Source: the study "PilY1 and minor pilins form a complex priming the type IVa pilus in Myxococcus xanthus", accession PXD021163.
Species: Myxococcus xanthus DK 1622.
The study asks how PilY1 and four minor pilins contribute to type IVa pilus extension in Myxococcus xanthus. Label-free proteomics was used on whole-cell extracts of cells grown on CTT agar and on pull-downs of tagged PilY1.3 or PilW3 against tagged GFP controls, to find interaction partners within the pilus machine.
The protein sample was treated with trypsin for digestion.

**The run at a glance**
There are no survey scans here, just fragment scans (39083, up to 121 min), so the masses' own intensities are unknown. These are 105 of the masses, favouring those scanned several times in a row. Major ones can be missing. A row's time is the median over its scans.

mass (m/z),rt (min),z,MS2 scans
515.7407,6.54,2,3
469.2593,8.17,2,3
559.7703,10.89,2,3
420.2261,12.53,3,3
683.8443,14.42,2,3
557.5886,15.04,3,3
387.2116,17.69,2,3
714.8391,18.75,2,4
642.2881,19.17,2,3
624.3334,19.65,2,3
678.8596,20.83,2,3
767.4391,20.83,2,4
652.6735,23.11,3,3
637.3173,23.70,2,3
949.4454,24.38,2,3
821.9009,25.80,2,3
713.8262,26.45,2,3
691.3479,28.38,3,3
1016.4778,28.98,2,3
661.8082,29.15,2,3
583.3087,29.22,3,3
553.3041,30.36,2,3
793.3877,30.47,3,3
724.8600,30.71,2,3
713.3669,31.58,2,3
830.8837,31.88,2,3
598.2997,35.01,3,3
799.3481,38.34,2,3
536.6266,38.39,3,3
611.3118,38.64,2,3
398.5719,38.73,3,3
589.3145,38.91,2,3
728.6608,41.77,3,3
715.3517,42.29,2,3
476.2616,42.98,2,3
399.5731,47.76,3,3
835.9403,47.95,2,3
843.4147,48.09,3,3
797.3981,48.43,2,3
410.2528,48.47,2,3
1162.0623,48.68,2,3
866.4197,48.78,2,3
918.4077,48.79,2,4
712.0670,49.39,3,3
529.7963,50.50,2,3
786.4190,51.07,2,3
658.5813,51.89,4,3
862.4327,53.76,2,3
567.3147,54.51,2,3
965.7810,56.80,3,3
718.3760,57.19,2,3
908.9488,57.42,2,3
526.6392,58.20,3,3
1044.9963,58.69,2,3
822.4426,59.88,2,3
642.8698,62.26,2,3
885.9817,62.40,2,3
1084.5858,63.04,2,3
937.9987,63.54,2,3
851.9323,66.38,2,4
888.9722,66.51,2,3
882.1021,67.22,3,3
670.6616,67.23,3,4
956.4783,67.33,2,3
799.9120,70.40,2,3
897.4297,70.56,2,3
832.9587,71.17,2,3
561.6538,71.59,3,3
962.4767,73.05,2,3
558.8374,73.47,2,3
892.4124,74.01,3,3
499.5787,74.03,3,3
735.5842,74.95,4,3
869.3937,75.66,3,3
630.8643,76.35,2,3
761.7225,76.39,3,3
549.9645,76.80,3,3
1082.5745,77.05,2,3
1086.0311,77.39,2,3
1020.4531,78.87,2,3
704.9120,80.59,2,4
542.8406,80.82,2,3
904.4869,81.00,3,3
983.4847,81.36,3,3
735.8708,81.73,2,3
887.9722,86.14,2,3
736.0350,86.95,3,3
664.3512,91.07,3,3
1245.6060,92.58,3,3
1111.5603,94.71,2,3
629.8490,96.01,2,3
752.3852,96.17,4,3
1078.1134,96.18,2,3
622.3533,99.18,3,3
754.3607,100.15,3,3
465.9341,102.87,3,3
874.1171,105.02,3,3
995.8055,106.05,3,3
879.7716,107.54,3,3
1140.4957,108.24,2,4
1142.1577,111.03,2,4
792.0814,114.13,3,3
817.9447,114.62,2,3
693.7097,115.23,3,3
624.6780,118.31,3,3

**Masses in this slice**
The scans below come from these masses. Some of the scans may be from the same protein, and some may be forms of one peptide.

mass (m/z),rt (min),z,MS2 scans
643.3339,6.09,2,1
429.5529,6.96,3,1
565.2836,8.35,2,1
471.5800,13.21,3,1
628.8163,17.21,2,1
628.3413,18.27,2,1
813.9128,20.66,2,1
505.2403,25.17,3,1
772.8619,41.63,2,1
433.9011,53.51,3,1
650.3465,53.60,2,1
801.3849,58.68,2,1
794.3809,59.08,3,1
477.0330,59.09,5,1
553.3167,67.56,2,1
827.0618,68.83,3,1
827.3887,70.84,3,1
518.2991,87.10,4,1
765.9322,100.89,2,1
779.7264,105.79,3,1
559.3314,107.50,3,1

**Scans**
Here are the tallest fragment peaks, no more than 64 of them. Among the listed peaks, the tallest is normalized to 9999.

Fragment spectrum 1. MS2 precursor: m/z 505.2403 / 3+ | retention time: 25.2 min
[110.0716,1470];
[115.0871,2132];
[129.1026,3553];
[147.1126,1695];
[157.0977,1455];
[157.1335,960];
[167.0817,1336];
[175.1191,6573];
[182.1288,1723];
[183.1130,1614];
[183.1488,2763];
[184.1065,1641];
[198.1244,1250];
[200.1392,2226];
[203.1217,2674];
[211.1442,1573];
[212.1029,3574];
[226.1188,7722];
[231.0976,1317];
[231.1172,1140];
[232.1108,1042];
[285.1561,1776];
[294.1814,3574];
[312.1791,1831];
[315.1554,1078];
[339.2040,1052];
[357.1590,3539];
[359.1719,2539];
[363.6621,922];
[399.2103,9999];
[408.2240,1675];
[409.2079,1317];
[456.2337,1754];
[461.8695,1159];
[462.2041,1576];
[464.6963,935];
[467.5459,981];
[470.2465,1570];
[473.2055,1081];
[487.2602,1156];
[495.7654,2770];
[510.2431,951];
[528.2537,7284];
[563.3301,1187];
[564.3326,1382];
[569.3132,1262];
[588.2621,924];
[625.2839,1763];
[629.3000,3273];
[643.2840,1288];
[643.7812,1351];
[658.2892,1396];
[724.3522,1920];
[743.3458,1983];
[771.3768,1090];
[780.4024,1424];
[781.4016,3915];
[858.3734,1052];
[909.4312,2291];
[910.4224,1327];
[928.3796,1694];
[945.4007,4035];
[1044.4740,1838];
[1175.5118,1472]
Sequence: LPQMVSDNTESHR, probability 0.99
Fragment ions:
175.12 → y1 +R
312.18 → y2 +H
399.21 → y3 +S
528.25 → y4 +E
629.30 → y5 +T
315.16 → y5^2+
743.35 → y6 +N
858.37 → y7 +D
945.40 → y8 +S
473.21 → y8^2+
1044.47 → y9 +V
1175.51 → y10 +M
588.26 → y10^2+
467.55 → y12^3+ +PQ
211.14 → b2 +LP
339.20 → b3 +Q
470.25 → b4 +M
569.31 → b5 +V
771.38 → b7 +SD
510.24 → y4-18
363.66 → y6-17^2+
928.38 → y8-17
464.70 → y8-17^2+
643.28 → y11-18^2+
643.78 → y11-17^2+
183.15 → a2
198.12 → PQ-28 internal
203.12 → MV-28 internal
226.12 → PQ internal
231.10 → TE internal
231.12 → MV internal
357.16 → PQM internal
658.29 → PQMVSD internal
110.07 → immonium H
Likely co-fragmented peptide: VGQVTDFDK (2+), giving y1 147.11, b2 157.10, b3 285.16, y3 409.21, y5 625.28, y6 724.35, y8 909.43

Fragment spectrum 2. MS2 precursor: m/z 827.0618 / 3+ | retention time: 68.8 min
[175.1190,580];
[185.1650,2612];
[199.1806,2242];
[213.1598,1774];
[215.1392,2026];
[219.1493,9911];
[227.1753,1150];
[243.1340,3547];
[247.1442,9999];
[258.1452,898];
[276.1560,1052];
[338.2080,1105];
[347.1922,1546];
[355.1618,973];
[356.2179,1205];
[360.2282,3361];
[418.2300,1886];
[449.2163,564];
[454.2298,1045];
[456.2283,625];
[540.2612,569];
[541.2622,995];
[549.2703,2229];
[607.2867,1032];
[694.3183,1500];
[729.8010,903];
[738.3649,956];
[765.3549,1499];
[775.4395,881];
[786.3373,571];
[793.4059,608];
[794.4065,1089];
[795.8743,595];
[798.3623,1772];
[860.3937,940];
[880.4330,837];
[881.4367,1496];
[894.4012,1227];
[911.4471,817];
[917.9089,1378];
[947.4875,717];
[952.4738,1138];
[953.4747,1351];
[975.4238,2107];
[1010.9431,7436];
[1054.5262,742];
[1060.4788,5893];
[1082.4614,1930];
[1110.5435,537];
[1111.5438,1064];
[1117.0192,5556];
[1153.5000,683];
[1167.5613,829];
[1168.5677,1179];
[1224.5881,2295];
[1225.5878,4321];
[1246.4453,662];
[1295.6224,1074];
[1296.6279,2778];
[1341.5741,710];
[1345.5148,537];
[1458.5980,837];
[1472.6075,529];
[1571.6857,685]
Sequence: FVIVADDEDRENEGDLIMAAEK, probability 0.99
Fragment ions:
276.16 → y2 +EK
347.19 → y3 +A
418.23 → y4 +A
549.27 → y5 +M
775.44 → y7 +LI
947.49 → y9 +GD
738.36 → y13^2+
795.87 → y14^2+ +D
860.39 → y15^2+ +E
917.91 → y16^2+ +D
975.42 → y17^2+ +D
1010.94 → y18^2+ +A
1060.48 → y19^2+ +V
1117.02 → y20^2+ +I
247.14 → b2 +FV
360.23 → b3 +I
258.15 → y2-18
1571.69 → b14-18
219.15 → a2
185.17 → VI-28 internal
199.18 → LI-28 internal
213.16 → VI internal
227.18 → LI internal

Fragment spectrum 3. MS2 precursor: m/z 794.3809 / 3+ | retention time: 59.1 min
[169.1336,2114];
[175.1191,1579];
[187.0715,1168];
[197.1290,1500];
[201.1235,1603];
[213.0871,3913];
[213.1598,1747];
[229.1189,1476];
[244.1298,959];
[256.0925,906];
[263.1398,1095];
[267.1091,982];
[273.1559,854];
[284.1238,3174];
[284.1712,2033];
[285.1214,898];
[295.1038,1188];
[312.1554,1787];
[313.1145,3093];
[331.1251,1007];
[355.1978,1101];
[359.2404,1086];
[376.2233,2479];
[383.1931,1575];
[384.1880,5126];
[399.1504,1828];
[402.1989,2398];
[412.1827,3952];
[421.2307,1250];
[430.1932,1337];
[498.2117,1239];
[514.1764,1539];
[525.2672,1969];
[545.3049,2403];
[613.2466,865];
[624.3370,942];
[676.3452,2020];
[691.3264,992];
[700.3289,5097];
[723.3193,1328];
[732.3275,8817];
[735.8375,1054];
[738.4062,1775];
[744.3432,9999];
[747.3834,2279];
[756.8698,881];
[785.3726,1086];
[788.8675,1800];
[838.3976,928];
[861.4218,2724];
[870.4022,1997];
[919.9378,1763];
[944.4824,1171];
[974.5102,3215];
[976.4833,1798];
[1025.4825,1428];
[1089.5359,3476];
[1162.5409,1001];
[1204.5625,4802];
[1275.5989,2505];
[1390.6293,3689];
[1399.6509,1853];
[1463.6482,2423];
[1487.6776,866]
Sequence: EGSGVLVYLPGM[+15.9949]HGDDFGIHHK, probability 0.99
Fragment ions:
284.17 → y2 +HK
421.23 → y3 +H
738.41 → y6 +FGI
1025.48 → y9 +GDD
1162.54 → y10 +H
1463.65 → y13 +PGM[+15.9949]
732.33 → y13^2+
788.87 → y14^2+ +L
870.40 → y15^2+ +Y
919.94 → y16^2+ +V
976.48 → y17^2+ +L
187.07 → b2 +EG
331.13 → b4 +SG
430.19 → b5 +V
1399.65 → y13-64
700.33 → y13-64^2+
723.32 → y13-18^2+
756.87 → y14-64^2+
838.40 → y15-64^2+
944.48 → y17-64^2+
1089.54 → y20-17^2+
256.09 → b3-18
313.11 → b4-18
412.18 → b5-18
525.27 → b6-18
624.34 → b7-18
402.20 → a5
244.13 → SGV internal
376.22 → LVY internal

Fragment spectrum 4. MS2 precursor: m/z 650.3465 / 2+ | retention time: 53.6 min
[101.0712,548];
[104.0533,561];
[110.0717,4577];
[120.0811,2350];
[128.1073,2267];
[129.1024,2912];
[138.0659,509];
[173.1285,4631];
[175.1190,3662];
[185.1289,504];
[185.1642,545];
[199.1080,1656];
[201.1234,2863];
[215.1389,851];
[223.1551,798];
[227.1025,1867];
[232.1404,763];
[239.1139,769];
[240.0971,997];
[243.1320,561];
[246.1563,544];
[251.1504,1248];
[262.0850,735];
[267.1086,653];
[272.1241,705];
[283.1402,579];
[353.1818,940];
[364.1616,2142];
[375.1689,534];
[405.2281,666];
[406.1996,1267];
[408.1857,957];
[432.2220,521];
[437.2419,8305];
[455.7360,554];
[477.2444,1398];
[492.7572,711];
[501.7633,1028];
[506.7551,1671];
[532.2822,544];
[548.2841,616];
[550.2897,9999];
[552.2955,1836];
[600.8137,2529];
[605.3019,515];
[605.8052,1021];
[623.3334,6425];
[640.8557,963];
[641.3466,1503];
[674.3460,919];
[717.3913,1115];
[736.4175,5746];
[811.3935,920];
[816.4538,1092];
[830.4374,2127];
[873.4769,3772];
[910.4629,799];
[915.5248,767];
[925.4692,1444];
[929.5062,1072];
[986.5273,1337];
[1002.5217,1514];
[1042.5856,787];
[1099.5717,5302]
Sequence: VTPEHLAFMVR, probability 0.99
Fragment ions:
175.12 → y1 +R
405.23 → y3 +MV
552.30 → y4 +F
623.33 → y5 +A
736.42 → y6 +L
873.48 → y7 +H
437.24 → y7^2+
1002.52 → y8 +E
501.76 → y8^2+
1099.57 → y9 +P
550.29 → y9^2+
600.81 → y10^2+ +T
201.12 → b2 +VT
492.76 → y8-18^2+
173.13 → a2
641.35 → precursor-18^2+
185.13 → LA internal
199.11 → TP internal
223.16 → HL-28 internal
227.10 → PE internal
239.11 → EH-28 internal
251.15 → HL internal
267.11 → EH internal
364.16 → PEH internal
477.24 → PEHL internal
548.28 → PEHLA internal
104.05 → immonium M
110.07 → immonium H
120.08 → immonium F

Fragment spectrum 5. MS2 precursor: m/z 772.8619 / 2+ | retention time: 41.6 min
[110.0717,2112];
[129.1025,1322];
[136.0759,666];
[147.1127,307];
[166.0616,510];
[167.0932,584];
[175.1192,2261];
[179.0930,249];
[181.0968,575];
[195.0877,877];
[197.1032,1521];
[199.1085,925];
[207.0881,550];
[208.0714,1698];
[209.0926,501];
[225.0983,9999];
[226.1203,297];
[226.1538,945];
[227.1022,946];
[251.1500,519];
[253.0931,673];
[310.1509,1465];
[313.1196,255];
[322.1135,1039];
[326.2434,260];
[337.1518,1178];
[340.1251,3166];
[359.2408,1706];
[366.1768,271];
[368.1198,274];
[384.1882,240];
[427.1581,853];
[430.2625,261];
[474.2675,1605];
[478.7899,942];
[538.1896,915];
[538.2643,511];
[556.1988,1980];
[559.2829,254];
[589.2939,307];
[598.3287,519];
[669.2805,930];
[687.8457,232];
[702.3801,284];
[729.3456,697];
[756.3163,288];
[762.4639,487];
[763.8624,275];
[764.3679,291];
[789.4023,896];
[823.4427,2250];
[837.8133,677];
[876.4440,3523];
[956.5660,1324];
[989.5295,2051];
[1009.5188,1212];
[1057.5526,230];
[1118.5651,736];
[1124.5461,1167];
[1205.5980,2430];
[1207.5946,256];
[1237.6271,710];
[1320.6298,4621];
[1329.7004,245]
Sequence: SHDSEISSIDDAIR, probability 0.99
Fragment ions:
175.12 → y1 +R
359.24 → y3 +AI
474.27 → y4 +D
589.29 → y5 +D
702.38 → y6 +I
789.40 → y7 +S
876.44 → y8 +S
989.53 → y9 +I
1118.57 → y10 +E
1205.60 → y11 +S
1320.63 → y12 +D
729.35 → y13^2+ +H
225.10 → b2 +SH
340.13 → b3 +D
427.16 → b4 +S
556.20 → b5 +E
669.28 → b6 +I
756.32 → b7 +S
207.09 → b2-18
322.11 → b3-18
538.19 → b5-18
197.10 → a2
763.86 → precursor-18^2+
253.09 → HD internal
110.07 → immonium H
764.37 → precursor-18^2+ iso1

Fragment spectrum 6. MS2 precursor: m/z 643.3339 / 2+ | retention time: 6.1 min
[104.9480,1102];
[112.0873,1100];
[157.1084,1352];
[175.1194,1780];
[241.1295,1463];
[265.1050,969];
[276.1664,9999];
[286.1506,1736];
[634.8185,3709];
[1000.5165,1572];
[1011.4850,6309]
Sequence: REPGQQTVNTR, probability 0.90
Fragment ions:
175.12 → y1 +R
276.17 → y2 +T
1000.52 → y9
286.15 → b2 +RE
157.11 → y1-18
634.82 → precursor-17^2+
112.09 → immonium R-17

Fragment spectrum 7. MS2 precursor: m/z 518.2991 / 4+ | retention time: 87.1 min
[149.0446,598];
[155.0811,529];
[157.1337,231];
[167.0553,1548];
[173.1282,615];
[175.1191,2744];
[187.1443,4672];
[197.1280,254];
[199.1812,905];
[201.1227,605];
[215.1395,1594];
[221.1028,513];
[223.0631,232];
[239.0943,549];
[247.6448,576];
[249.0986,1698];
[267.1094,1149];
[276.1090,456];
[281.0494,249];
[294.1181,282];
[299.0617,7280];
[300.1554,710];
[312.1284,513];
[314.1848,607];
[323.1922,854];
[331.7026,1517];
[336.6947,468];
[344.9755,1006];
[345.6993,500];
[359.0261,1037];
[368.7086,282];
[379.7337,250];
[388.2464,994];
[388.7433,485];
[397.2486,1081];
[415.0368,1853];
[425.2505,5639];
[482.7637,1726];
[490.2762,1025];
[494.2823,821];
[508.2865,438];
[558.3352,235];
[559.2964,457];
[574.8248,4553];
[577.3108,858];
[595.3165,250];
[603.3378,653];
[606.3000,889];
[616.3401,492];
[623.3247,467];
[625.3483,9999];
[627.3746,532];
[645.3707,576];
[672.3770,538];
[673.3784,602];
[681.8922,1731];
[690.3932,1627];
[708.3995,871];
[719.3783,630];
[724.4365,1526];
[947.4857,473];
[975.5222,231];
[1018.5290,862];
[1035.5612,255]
Sequence: EHKLSLITIADLIEYRR, probability 0.99
Fragment ions:
175.12 → y1 +R
494.28 → y3 +YR
247.64 → y3^2+
623.32 → y4 +E
368.71 → y5^2+ +I
425.25 → y6^2+ +L
482.76 → y7^2+ +D
1035.56 → y8 +A
574.82 → y9^2+ +I
625.35 → y10^2+ +T
681.89 → y11^2+ +I
267.11 → b2 +EH
508.29 → b4 +KL
595.32 → b5 +S
708.40 → b6 +L
724.44 → b13^2+
606.30 → y4-17
719.38 → y5-17
947.49 → y7-17
1018.53 → y8-17
616.34 → y10-18^2+
673.38 → y11-17^2+
249.10 → b2-18
490.28 → b4-18
577.31 → b5-18
690.39 → b6-18
345.70 → b6-18^2+
173.13 → LS-28 internal
187.14 → IT-28 internal
197.13 → IT-18 internal
201.12 → LS internal
215.14 → IT internal
300.16 → IAD internal

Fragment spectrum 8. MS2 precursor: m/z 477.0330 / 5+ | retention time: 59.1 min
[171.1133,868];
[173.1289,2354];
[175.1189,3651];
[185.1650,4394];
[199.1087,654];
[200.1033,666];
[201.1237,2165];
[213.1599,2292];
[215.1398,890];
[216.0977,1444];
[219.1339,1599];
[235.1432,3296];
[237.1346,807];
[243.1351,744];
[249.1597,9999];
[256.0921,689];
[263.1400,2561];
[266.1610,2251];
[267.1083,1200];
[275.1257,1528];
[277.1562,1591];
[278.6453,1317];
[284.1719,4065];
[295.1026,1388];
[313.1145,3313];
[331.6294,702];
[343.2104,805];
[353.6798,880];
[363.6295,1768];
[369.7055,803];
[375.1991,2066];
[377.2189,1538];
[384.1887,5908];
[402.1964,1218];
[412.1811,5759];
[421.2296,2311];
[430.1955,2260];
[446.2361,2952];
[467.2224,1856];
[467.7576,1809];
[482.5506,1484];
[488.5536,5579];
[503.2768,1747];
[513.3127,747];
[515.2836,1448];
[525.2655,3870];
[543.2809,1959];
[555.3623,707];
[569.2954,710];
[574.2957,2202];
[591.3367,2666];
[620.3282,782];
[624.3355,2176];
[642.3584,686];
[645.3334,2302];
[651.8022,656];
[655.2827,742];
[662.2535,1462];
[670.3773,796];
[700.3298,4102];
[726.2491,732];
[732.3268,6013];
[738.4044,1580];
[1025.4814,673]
Same neutral mass as scan 3, in a different charge state and at about the same time. Recurring here: that scan's b5, y2, y3, y6, y9 and y13^2+.
Sequence: EGSGVLVYLPGM[+15.9949]HGDDFGIHHK, probability 0.90
Fragment ions:
284.17 → y2 +HK
421.23 → y3 +H
591.34 → y5 +GI
738.40 → y6 +F
369.71 → y6^2+
1025.48 → y9 +GDD
655.28 → y11^2+ +M[+15.9949]H
732.33 → y13^2+ +PG
488.55 → y13^3+
430.20 → b5
543.28 → b6 +L
266.16 → y2-18
700.33 → y13-64^2+
256.09 → b3-18
313.11 → b4-18
412.18 → b5-18
525.27 → b6-18
624.34 → b7-18
402.20 → a5
515.28 → a6

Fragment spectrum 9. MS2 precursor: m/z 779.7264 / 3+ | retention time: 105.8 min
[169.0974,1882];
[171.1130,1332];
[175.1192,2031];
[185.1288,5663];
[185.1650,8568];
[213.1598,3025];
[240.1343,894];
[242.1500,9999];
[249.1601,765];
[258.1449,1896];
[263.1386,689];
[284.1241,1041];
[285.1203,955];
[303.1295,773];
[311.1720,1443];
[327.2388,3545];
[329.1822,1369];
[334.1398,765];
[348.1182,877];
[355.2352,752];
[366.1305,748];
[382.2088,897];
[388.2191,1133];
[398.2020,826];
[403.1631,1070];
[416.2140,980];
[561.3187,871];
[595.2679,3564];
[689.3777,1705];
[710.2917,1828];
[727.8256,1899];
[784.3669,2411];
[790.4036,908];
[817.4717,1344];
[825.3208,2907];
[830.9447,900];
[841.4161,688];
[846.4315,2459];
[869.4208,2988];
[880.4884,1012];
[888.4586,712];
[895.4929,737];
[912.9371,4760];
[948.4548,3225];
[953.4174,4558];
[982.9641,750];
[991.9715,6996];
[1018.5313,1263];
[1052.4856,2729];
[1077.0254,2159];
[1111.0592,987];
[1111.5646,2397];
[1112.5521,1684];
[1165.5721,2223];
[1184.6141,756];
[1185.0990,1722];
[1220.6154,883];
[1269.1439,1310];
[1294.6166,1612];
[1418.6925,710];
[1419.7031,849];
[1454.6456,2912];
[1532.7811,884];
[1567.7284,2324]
Sequence: LAGLSASGILC[+57.0215]ELVKDDGTMMR, probability 0.99
Fragment ions:
175.12 → y1 +R
595.27 → y5
710.29 → y6 +D
825.32 → y7 +D
953.42 → y8 +K
1052.49 → y9 +V
1165.57 → y10 +L
1294.62 → y11 +E
1454.65 → y12 +C[+57.0215]
727.83 → y12^2+
1567.73 → y13 +L
784.37 → y13^2+
869.42 → y15^2+ +GI
912.94 → y16^2+ +S
948.45 → y17^2+ +A
991.97 → y18^2+ +S
1077.03 → y20^2+ +GL
1112.55 → y21^2+ +A
185.13 → b2 +LA
242.15 → b3 +G
355.24 → b4 +L
982.96 → y18-18^2+
327.24 → a4
171.11 → GL internal
185.17 → LV-28 internal
213.16 → LV internal
240.13 → GLS-18 internal
258.14 → GLS internal
303.13 → SASG internal
329.18 → AGLS internal
403.16 → LC[+57.0215]E internal

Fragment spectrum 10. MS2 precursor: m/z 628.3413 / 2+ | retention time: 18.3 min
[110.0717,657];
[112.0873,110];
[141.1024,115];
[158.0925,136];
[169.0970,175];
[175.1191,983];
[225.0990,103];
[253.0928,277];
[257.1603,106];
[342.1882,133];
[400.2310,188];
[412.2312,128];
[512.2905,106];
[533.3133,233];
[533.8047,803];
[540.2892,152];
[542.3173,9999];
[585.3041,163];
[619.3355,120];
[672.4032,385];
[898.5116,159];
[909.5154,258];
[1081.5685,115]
Sequence: GDPASRPSTLVR, probability 0.90
Fragment ions:
175.12 → y1 +R
672.40 → y6
542.32 → y10^2+
1081.57 → b11
158.09 → y1-17
257.16 → y2-17
898.51 → y8-17
533.31 → y10-18^2+
533.80 → y10-17^2+
619.34 → precursor-18^2+
141.10 → PA-28 internal
169.10 → PA internal
412.23 → PASR internal
112.09 → immonium R-17

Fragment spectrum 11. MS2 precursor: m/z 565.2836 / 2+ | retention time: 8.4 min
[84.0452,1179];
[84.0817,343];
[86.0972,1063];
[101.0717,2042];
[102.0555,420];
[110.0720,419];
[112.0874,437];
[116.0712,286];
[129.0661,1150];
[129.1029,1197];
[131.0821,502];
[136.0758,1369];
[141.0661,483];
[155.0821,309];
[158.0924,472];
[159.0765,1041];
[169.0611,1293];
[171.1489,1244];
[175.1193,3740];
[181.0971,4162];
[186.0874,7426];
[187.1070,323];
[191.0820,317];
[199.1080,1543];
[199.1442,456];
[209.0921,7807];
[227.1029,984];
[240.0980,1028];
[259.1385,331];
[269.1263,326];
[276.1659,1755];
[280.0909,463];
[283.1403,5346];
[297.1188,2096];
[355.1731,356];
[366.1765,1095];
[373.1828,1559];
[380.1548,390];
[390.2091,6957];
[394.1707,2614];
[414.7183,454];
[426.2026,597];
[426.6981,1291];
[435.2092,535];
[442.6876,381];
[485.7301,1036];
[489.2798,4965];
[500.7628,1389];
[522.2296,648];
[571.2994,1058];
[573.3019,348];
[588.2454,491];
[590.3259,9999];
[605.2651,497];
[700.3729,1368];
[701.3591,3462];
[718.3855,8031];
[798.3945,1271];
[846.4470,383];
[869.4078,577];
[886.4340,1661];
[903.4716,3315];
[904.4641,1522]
Sequence: EPGQQTVNTR, probability 0.99
Fragment ions:
175.12 → y1 +R
276.17 → y2 +T
390.21 → y3 +N
489.28 → y4 +V
590.33 → y5 +T
718.39 → y6 +Q
846.45 → y7 +Q
903.47 → y8 +G
500.76 → y9^2+ +P
227.10 → b2 +EP
158.09 → y1-17
259.14 → y2-17
373.18 → y3-17
573.30 → y5-17
700.37 → y6-18
701.36 → y6-17
414.72 → y7-18^2+
886.43 → y8-17
209.09 → b2-18
394.17 → b4-18
522.23 → b5-18
102.06 → a1
199.11 → a2
155.08 → PG internal
186.09 → GQ internal
283.14 → PGQ internal
84.05 → immonium E-18
101.07 → immonium Q
112.09 → immonium R-17

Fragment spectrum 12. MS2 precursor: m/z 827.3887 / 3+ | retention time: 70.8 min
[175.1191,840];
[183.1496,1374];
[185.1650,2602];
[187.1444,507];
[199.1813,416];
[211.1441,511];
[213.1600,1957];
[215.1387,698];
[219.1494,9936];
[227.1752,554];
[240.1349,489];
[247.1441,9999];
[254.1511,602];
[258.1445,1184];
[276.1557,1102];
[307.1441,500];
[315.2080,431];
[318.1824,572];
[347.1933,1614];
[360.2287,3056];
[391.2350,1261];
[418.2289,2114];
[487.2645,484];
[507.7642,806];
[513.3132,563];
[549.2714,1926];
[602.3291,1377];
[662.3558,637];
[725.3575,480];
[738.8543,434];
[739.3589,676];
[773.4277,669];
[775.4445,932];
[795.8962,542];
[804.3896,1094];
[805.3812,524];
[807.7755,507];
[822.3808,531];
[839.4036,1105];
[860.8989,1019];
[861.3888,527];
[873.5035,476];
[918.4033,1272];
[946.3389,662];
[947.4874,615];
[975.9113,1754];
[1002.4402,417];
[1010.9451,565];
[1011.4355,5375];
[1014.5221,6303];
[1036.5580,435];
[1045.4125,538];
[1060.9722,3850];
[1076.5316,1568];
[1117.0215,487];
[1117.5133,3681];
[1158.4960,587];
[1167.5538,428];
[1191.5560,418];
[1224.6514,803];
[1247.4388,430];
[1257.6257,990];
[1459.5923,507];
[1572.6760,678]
Relative to scan 2, this peptide measures about 0.98 Da heavier. The peaks in common include scan 2's b2, b3, y2, y3, y4, y5, y7 and y9. Shifted by that mass, divided by the ion's charge: that scan's y13^2+ to 738.85, y16^2+ to 918.40, y17^2+ to 975.91, y18^2+ to 1011.44, y19^2+ to 1060.97.
Sequence: FVIVADDEDREN[+0.9840]EGDLIMAAEK, probability 0.99
Fragment ions:
276.16 → y2 +EK
347.19 → y3 +A
418.23 → y4 +A
549.27 → y5 +M
662.36 → y6 +I
775.44 → y7 +L
947.49 → y9 +GD
1076.53 → y10 +E
1191.56 → y11 +N[+0.9840]
738.85 → y13^2+ +RE
918.40 → y16^2+ +DED
975.91 → y17^2+ +D
1011.44 → y18^2+ +A
1060.97 → y19^2+ +V
1117.51 → y20^2+ +I
247.14 → b2 +FV
360.23 → b3 +I
258.14 → y2-18
1572.68 → b14-18
219.15 → a2
185.17 → VI-28 internal
199.18 → LI-28 internal
213.16 → VI internal
227.18 → LI internal
739.36 → y13^2+ iso1

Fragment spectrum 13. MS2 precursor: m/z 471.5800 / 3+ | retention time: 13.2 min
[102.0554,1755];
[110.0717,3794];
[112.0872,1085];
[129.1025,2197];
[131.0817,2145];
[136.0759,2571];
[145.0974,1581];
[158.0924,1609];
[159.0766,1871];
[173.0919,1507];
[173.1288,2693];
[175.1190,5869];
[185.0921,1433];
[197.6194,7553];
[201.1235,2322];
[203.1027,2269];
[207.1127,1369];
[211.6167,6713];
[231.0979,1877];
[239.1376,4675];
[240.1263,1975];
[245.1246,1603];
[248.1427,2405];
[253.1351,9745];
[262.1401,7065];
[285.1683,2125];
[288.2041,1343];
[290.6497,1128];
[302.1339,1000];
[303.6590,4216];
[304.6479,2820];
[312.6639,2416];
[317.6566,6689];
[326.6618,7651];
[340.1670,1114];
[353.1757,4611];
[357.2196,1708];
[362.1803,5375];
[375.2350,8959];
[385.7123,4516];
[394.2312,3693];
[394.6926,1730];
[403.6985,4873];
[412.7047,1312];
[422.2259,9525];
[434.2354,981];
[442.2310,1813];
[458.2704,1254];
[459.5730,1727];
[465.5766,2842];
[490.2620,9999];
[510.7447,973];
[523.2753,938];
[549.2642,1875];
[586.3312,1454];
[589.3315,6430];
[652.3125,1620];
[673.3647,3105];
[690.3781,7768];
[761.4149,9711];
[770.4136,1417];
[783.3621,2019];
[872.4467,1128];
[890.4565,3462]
Sequence: RAGHTEATVDLSR, probability 0.99
Fragment ions:
175.12 → y1 +R
375.24 → y3 +LS
490.26 → y4 +D
589.33 → y5 +V
690.38 → y6 +T
761.41 → y7 +A
890.46 → y8 +E
285.17 → b3 +RAG
422.23 → b4 +H
211.62 → b4^2+
523.28 → b5 +T
262.14 → b5^2+
652.31 → b6 +E
326.66 → b6^2+
362.18 → b7^2+ +A
412.70 → b8^2+ +T
158.09 → y1-17
245.12 → y2-17
872.45 → y8-18
203.10 → b4-17^2+
253.14 → b5-18^2+
317.66 → b6-18^2+
353.18 → b7-18^2+
403.70 → b8-18^2+
510.74 → b10-18^2+
394.23 → a4
465.58 → precursor-18^3+
173.13 → TV-28 internal
201.12 → TV internal
231.10 → TE internal
302.13 → TEA internal
102.06 → immonium E
110.07 → immonium H
112.09 → immonium R-17
Likely co-fragmented peptide: TAPSGAPSVR (2+), giving b2 173.09, y4 458.27, y6 586.33, y7 673.36, y8 770.41

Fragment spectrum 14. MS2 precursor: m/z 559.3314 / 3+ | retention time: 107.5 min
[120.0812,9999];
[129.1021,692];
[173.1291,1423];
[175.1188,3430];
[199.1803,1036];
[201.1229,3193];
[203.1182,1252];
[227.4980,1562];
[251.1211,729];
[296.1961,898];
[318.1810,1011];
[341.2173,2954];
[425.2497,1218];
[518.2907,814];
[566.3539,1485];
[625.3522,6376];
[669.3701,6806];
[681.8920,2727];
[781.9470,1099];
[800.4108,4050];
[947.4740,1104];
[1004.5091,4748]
Relative to scan 7, the neutral mass is about 394.19 Da lighter. Shared peaks include scan 7's y1, y6^2+, y10^2+ and y11^2+. Shifted by that mass: that scan's b5 to 201.12 (b2 here).
Sequence: LSLITIADLIEYRR, probability 0.99
Fragment ions:
175.12 → y1 +R
425.25 → y6^2+
625.35 → y10^2+
681.89 → y11^2+ +I
781.95 → y13^2+ +SL
201.12 → b2 +LS
296.20 → b3-18
173.13 → a2
Likely co-fragmented peptide: LGFMSFFIR (2+), giving b3 318.18, y5 669.37, y6 800.41, y7 947.47

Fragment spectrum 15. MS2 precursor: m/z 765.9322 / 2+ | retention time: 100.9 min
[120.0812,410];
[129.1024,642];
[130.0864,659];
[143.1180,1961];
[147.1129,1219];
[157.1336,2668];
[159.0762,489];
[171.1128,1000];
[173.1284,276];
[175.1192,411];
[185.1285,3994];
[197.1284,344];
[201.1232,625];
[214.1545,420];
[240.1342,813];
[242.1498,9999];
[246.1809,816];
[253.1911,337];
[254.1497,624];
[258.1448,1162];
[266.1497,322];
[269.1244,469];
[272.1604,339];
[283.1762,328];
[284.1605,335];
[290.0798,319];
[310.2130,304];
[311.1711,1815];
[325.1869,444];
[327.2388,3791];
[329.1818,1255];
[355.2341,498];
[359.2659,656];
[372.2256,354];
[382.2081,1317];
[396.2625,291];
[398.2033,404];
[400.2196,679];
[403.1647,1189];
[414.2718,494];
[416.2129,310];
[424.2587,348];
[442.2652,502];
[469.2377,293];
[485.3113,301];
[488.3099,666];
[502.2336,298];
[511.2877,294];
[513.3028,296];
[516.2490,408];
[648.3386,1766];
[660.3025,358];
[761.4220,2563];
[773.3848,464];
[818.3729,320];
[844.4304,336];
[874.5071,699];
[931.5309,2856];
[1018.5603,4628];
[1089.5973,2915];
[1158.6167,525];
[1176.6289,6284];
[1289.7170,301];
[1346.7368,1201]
Compared with scan 9, this peptide measures about 806.31 Da lighter. Shared peaks include that scan's b2, b3 and b4. Shifted by that mass: that scan's y8 to 147.11 (y1 here), y9 to 246.18 (y2 here), y10 to 359.27 (y3 here), y11 to 488.31 (y4 here), y12 to 648.34 (y5 here).
Sequence: LAGLSASGILC[+57.0215]ELVK, probability 0.99
Fragment ions:
147.11 → y1 +K
246.18 → y2 +V
359.27 → y3 +L
488.31 → y4 +E
648.34 → y5 +C[+57.0215]
761.42 → y6 +L
874.51 → y7 +I
931.53 → y8 +G
1018.56 → y9 +S
1089.60 → y10 +A
1176.63 → y11 +S
1289.72 → y12 +L
1346.74 → y13 +G
185.13 → b2 +LA
242.15 → b3 +G
355.23 → b4 +L
442.27 → b5 +S
513.30 → b6 +A
129.10 → y1-18
130.09 → y1-17
1158.62 → y11-18
424.26 → b5-18
157.13 → a2
214.15 → a3
327.24 → a4
414.27 → a5
485.31 → a6
143.12 → GL-28 internal
159.08 → SA internal
171.11 → GL internal
173.13 → LS-28 internal
201.12 → LS internal
240.13 → GLS-18 internal
254.15 → LSA-18 internal
258.14 → GLS internal
272.16 → LSA internal
290.08 → C[+57.0215]E internal
329.18 → AGLS internal
403.16 → LC[+57.0215]E internal
502.23 → C[+57.0215]ELV internal
516.25 → ILC[+57.0215]E internal

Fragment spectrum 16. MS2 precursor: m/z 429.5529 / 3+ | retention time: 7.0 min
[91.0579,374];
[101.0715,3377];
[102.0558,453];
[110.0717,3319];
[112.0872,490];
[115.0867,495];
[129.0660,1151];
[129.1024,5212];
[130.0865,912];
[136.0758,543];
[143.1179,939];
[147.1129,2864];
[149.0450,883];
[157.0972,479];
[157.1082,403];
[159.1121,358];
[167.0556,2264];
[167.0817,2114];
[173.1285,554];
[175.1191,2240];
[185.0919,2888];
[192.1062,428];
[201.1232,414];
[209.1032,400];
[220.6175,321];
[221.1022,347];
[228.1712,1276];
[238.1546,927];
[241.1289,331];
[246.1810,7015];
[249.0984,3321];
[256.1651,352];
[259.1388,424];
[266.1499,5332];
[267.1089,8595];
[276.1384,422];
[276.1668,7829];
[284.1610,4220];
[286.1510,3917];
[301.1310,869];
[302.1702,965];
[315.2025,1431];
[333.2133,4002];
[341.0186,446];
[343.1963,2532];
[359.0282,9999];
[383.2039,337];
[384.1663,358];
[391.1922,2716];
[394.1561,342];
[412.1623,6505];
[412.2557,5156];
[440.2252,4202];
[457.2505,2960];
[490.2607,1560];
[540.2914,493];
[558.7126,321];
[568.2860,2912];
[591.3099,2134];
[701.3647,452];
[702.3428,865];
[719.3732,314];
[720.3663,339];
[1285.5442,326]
Relative to scan 6, this peptide measures about 0.98 Da heavier. Shared peaks include that scan's b2, y1 and y2.
Sequence: REPGQQTVN[+0.9840]TR, probability 0.99
Fragment ions:
175.12 → y1 +R
276.17 → y2 +T
391.19 → y3 +N[+0.9840]
490.26 → y4 +V
591.31 → y5 +T
719.37 → y6 +Q
286.15 → b2 +RE
383.20 → b3 +P
192.11 → b3^2+
440.23 → b4 +G
220.62 → b4^2+
568.29 → b5 +Q
157.11 → y1-18
259.14 → y2-17
701.36 → y6-18
702.34 → y6-17
540.29 → a5
101.07 → immonium Q
102.06 → immonium E
112.09 → immonium R-17

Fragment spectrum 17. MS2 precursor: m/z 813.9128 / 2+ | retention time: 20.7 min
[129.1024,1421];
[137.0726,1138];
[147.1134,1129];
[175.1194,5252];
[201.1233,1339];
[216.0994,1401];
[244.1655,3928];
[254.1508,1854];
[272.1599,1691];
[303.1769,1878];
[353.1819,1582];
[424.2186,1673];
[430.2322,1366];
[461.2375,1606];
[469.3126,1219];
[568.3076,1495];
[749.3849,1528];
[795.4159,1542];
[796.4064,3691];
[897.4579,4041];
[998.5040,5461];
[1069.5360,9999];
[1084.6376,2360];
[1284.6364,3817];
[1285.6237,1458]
Sequence: LSAASQATTNELHQR, probability 0.99
Fragment ions:
175.12 → y1 +R
303.18 → y2 +Q
796.41 → y6
897.46 → y7 +T
998.50 → y8 +T
1069.54 → y9 +A
1284.64 → y11 +SQ
201.12 → b2 +LS
272.16 → b3 +A
430.23 → b5 +AS
254.15 → b3-18
244.17 → a3
216.10 → SQ internal

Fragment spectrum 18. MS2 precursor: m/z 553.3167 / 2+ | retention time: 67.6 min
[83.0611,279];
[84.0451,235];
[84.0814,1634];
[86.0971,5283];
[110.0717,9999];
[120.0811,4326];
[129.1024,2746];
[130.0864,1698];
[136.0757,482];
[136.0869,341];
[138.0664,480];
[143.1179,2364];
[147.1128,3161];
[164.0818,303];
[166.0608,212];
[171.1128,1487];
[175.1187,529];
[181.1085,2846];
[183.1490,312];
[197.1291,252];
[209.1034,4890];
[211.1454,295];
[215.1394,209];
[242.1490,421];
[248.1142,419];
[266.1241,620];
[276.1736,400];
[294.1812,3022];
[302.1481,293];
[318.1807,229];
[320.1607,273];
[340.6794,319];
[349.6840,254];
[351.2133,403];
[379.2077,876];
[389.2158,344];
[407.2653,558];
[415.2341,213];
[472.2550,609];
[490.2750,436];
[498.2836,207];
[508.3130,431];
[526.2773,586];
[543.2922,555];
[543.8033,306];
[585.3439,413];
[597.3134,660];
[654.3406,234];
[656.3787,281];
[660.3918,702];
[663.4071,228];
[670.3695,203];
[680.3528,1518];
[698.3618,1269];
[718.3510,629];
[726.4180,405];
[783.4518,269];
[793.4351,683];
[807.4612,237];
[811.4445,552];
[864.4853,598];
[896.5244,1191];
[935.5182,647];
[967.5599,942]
Sequence: HAGIFATIFK isolated at M+1, probability 0.90
Fragment ions:
147.11 → y1 +K
294.18 → y2 +F
407.27 → y3 +I
508.31 → y4 +T
726.42 → y6 +FA
896.52 → y8 +GI
967.56 → y9 +A
209.10 → b2 +HA
266.12 → b3 +G
379.21 → b4 +I
526.28 → b5 +F
597.31 → b6 +A
698.36 → b7 +T
349.68 → b7^2+
811.44 → b8 +I
129.10 → y1-18
130.09 → y1-17
248.11 → b3-18
680.35 → b7-18
340.68 → b7-18^2+
793.44 → b8-18
181.11 → a2
351.21 → a4
498.28 → a5
670.37 → a7
783.45 → a8
543.80 → precursor-18^2+
197.13 → TI-18 internal
215.14 → TI internal
302.15 → FAT-18 internal
318.18 → GIF internal
320.16 → FAT internal
389.22 → AGIF internal
84.08 → immonium K-17
86.10 → immonium L/I
110.07 → immonium H
120.08 → immonium F
Likely co-fragmented peptide: GLAGFGLTIEK (2+), giving b2 171.11, b3 242.15, y6 660.39, y7 807.46, y8 864.49, y9 935.52

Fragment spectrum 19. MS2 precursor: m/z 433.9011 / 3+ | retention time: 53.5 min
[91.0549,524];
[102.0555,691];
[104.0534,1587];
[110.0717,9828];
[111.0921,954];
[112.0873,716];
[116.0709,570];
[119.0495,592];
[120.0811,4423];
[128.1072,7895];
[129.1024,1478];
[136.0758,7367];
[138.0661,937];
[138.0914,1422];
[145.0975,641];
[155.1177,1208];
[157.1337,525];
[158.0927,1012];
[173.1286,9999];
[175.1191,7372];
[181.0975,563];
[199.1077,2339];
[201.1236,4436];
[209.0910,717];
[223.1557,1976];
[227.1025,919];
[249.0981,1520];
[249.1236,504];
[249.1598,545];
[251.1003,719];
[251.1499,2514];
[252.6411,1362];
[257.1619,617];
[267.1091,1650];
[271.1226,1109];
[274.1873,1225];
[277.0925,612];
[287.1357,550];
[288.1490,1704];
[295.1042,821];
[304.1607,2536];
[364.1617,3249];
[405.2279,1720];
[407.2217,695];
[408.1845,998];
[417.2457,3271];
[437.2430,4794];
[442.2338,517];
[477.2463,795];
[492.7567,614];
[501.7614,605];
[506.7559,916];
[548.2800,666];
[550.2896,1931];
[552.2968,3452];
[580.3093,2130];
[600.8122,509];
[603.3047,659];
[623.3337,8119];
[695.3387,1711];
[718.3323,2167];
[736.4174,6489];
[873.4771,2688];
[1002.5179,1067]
The same neutral mass as scan 4, at another charge and at about the same time. The peaks in common include that scan's y5, y6, y7, y7^2+, y8, y8^2+, y9^2+ and y10^2+.
Sequence: VTPEHLAFMVR, probability 0.99
Fragment ions:
175.12 → y1 +R
274.19 → y2 +V
405.23 → y3 +M
552.30 → y4 +F
623.33 → y5 +A
736.42 → y6 +L
873.48 → y7 +H
437.24 → y7^2+
1002.52 → y8 +E
501.76 → y8^2+
550.29 → y9^2+ +P
600.81 → y10^2+ +T
201.12 → b2 +VT
158.09 → y1-17
257.16 → y2-17
492.76 → y8-18^2+
173.13 → a2
181.10 → TP-18 internal
199.11 → TP internal
209.09 → PE-18 internal
223.16 → HL-28 internal
227.10 → PE internal
249.10 → EH-18 internal
251.15 → HL internal
267.11 → EH internal
364.16 → PEH internal
477.25 → PEHL internal
548.28 → PEHLA internal
102.06 → immonium E
104.05 → immonium M
110.07 → immonium H
112.09 → immonium R-17
120.08 → immonium F
Likely co-fragmented peptide: MRFPADYLER (3+), giving b2 288.15, y2 304.16, y3 417.25, y4 580.31, b5 603.30, y5 695.34, b6 718.33

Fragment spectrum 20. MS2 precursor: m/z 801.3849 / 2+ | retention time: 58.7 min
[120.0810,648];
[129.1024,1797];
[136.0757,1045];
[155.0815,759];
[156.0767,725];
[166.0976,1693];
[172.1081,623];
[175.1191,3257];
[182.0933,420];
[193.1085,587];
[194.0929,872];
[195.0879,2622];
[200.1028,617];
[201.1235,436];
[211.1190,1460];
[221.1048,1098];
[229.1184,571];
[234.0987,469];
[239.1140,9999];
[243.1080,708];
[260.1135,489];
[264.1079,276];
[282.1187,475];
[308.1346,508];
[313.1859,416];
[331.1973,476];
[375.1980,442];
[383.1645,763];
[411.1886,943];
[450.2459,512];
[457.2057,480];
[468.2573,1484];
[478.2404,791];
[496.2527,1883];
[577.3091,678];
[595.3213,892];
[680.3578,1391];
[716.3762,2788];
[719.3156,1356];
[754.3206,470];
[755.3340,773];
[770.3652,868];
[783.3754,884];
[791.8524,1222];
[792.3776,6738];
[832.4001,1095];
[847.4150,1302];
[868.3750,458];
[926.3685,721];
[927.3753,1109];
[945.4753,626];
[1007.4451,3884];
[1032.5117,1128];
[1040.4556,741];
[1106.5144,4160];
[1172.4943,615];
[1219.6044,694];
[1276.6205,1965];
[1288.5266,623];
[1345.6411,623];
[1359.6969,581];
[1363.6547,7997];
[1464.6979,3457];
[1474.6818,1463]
Sequence: HTSGIVC[+57.0215]MPMLAER, probability 0.99
Fragment ions:
175.12 → y1 +R
375.20 → y3 +AE
716.38 → y6 +PML
847.42 → y7 +M
1007.45 → y8 +C[+57.0215]
1106.51 → y9 +V
1219.60 → y10 +I
1276.62 → y11 +G
1363.65 → y12 +S
1464.70 → y13 +T
239.11 → b2 +HT
383.16 → b4 +SG
496.25 → b5 +I
595.32 → b6 +V
1345.64 → y12-18
221.10 → b2-18
308.13 → b3-18
478.24 → b5-18
577.31 → b6-18
868.38 → b8-18
211.12 → a2
468.26 → a5
792.38 → precursor-18^2+

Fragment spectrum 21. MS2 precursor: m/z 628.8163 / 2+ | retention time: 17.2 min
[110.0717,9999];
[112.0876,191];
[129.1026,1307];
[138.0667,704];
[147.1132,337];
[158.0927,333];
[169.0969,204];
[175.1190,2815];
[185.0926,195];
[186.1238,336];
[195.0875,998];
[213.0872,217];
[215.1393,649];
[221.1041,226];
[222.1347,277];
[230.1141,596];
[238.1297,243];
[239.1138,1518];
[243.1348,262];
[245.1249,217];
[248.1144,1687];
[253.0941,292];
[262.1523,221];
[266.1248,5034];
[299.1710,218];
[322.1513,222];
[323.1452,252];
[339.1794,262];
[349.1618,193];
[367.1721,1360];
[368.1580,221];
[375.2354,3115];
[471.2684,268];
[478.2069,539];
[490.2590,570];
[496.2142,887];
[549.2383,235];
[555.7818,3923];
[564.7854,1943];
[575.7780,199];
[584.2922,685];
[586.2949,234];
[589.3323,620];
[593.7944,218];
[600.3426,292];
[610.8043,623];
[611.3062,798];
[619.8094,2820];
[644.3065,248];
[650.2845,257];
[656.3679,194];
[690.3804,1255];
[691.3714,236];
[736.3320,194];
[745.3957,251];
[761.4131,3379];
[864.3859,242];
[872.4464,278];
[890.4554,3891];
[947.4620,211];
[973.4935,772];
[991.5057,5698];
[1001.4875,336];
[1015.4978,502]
Against scan 13, this peptide measures about 156.10 Da lighter. The peaks in common include scan 13's y1, y3, y4, y5, y6, y7 and y8. Moved by the same mass: scan 13's b4 to 266.12 (b3 here), b5 to 367.17 (b4 here), b6 to 496.21 (b5 here).
Sequence: AGHTEATVDLSR, probability 0.99
Fragment ions:
175.12 → y1 +R
262.15 → y2 +S
375.24 → y3 +L
490.26 → y4 +D
589.33 → y5 +V
690.38 → y6 +T
761.41 → y7 +A
890.46 → y8 +E
991.51 → y9 +T
564.79 → y10^2+ +H
266.12 → b3 +AGH
367.17 → b4 +T
496.21 → b5 +E
158.09 → y1-17
245.12 → y2-17
872.45 → y8-18
973.49 → y9-18
555.78 → y10-18^2+
584.29 → y11-18^2+
248.11 → b3-18
349.16 → b4-18
478.21 → b5-18
549.24 → b6-18
650.28 → b7-18
864.39 → b9-18
238.13 → a3
339.18 → a4
619.81 → precursor-18^2+
195.09 → GH internal
221.10 → HT-18 internal
239.11 → HT internal
368.16 → HTE internal
110.07 → immonium H
112.09 → immonium R-17

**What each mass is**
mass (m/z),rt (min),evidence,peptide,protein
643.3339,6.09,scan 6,REPGQQTVNTR,ribBA
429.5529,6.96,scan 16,REPGQQTVN[+0.9840]TR,ribBA
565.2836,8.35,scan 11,EPGQQTVNTR,ribBA
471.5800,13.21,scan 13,RAGHTEATVDLSR,ribBA
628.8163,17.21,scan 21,AGHTEATVDLSR,ribBA
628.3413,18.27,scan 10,GDPASRPSTLVR,ribBA
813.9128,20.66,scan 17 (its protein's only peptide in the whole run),LSAASQATTNELHQR,Tetratricopeptide repeat protein (Q1D3L5) (rests on one peptide)
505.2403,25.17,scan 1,LPQMVSDNTESHR,ribBA
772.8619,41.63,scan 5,SHDSEISSIDDAIR,ribBA
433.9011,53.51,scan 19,VTPEHLAFMVR,ribBA
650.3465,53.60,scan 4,VTPEHLAFMVR,ribBA
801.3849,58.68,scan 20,HTSGIVC[+57.0215]MPMLAER,ribBA
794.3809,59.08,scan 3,EGSGVLVYLPGM[+15.9949]HGDDFGIHHK,ribBA
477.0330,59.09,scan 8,EGSGVLVYLPGM[+15.9949]HGDDFGIHHK,ribBA
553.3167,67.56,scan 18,HAGIFATIFK isolated at M+1,DUF4440 domain-containing protein (Q1D4H9)
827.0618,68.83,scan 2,FVIVADDEDRENEGDLIMAAEK,ribBA
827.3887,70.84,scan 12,FVIVADDEDREN[+0.9840]EGDLIMAAEK,ribBA
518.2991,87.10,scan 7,EHKLSLITIADLIEYRR,ribBA
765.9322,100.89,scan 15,LAGLSASGILC[+57.0215]ELVK,ribBA
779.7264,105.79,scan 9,LAGLSASGILC[+57.0215]ELVKDDGTMMR,ribBA
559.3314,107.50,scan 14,LSLITIADLIEYRR,ribBA

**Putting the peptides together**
- Scans 1, 2, 3, 4, 5, 6, 7, 8, 9, 10, 11, 12, 13, 14, 15, 16, 19, 20 and 21: 15 peptides of 3,4-dihydroxy-2-butanone 4-phosphate synthase (ribBA, Q1D6W6). These scans cover residues 2-15, 22-68, 74-86, 144-178, 188-204, 212-222, 246-257 and 289-310 of its 373 residues.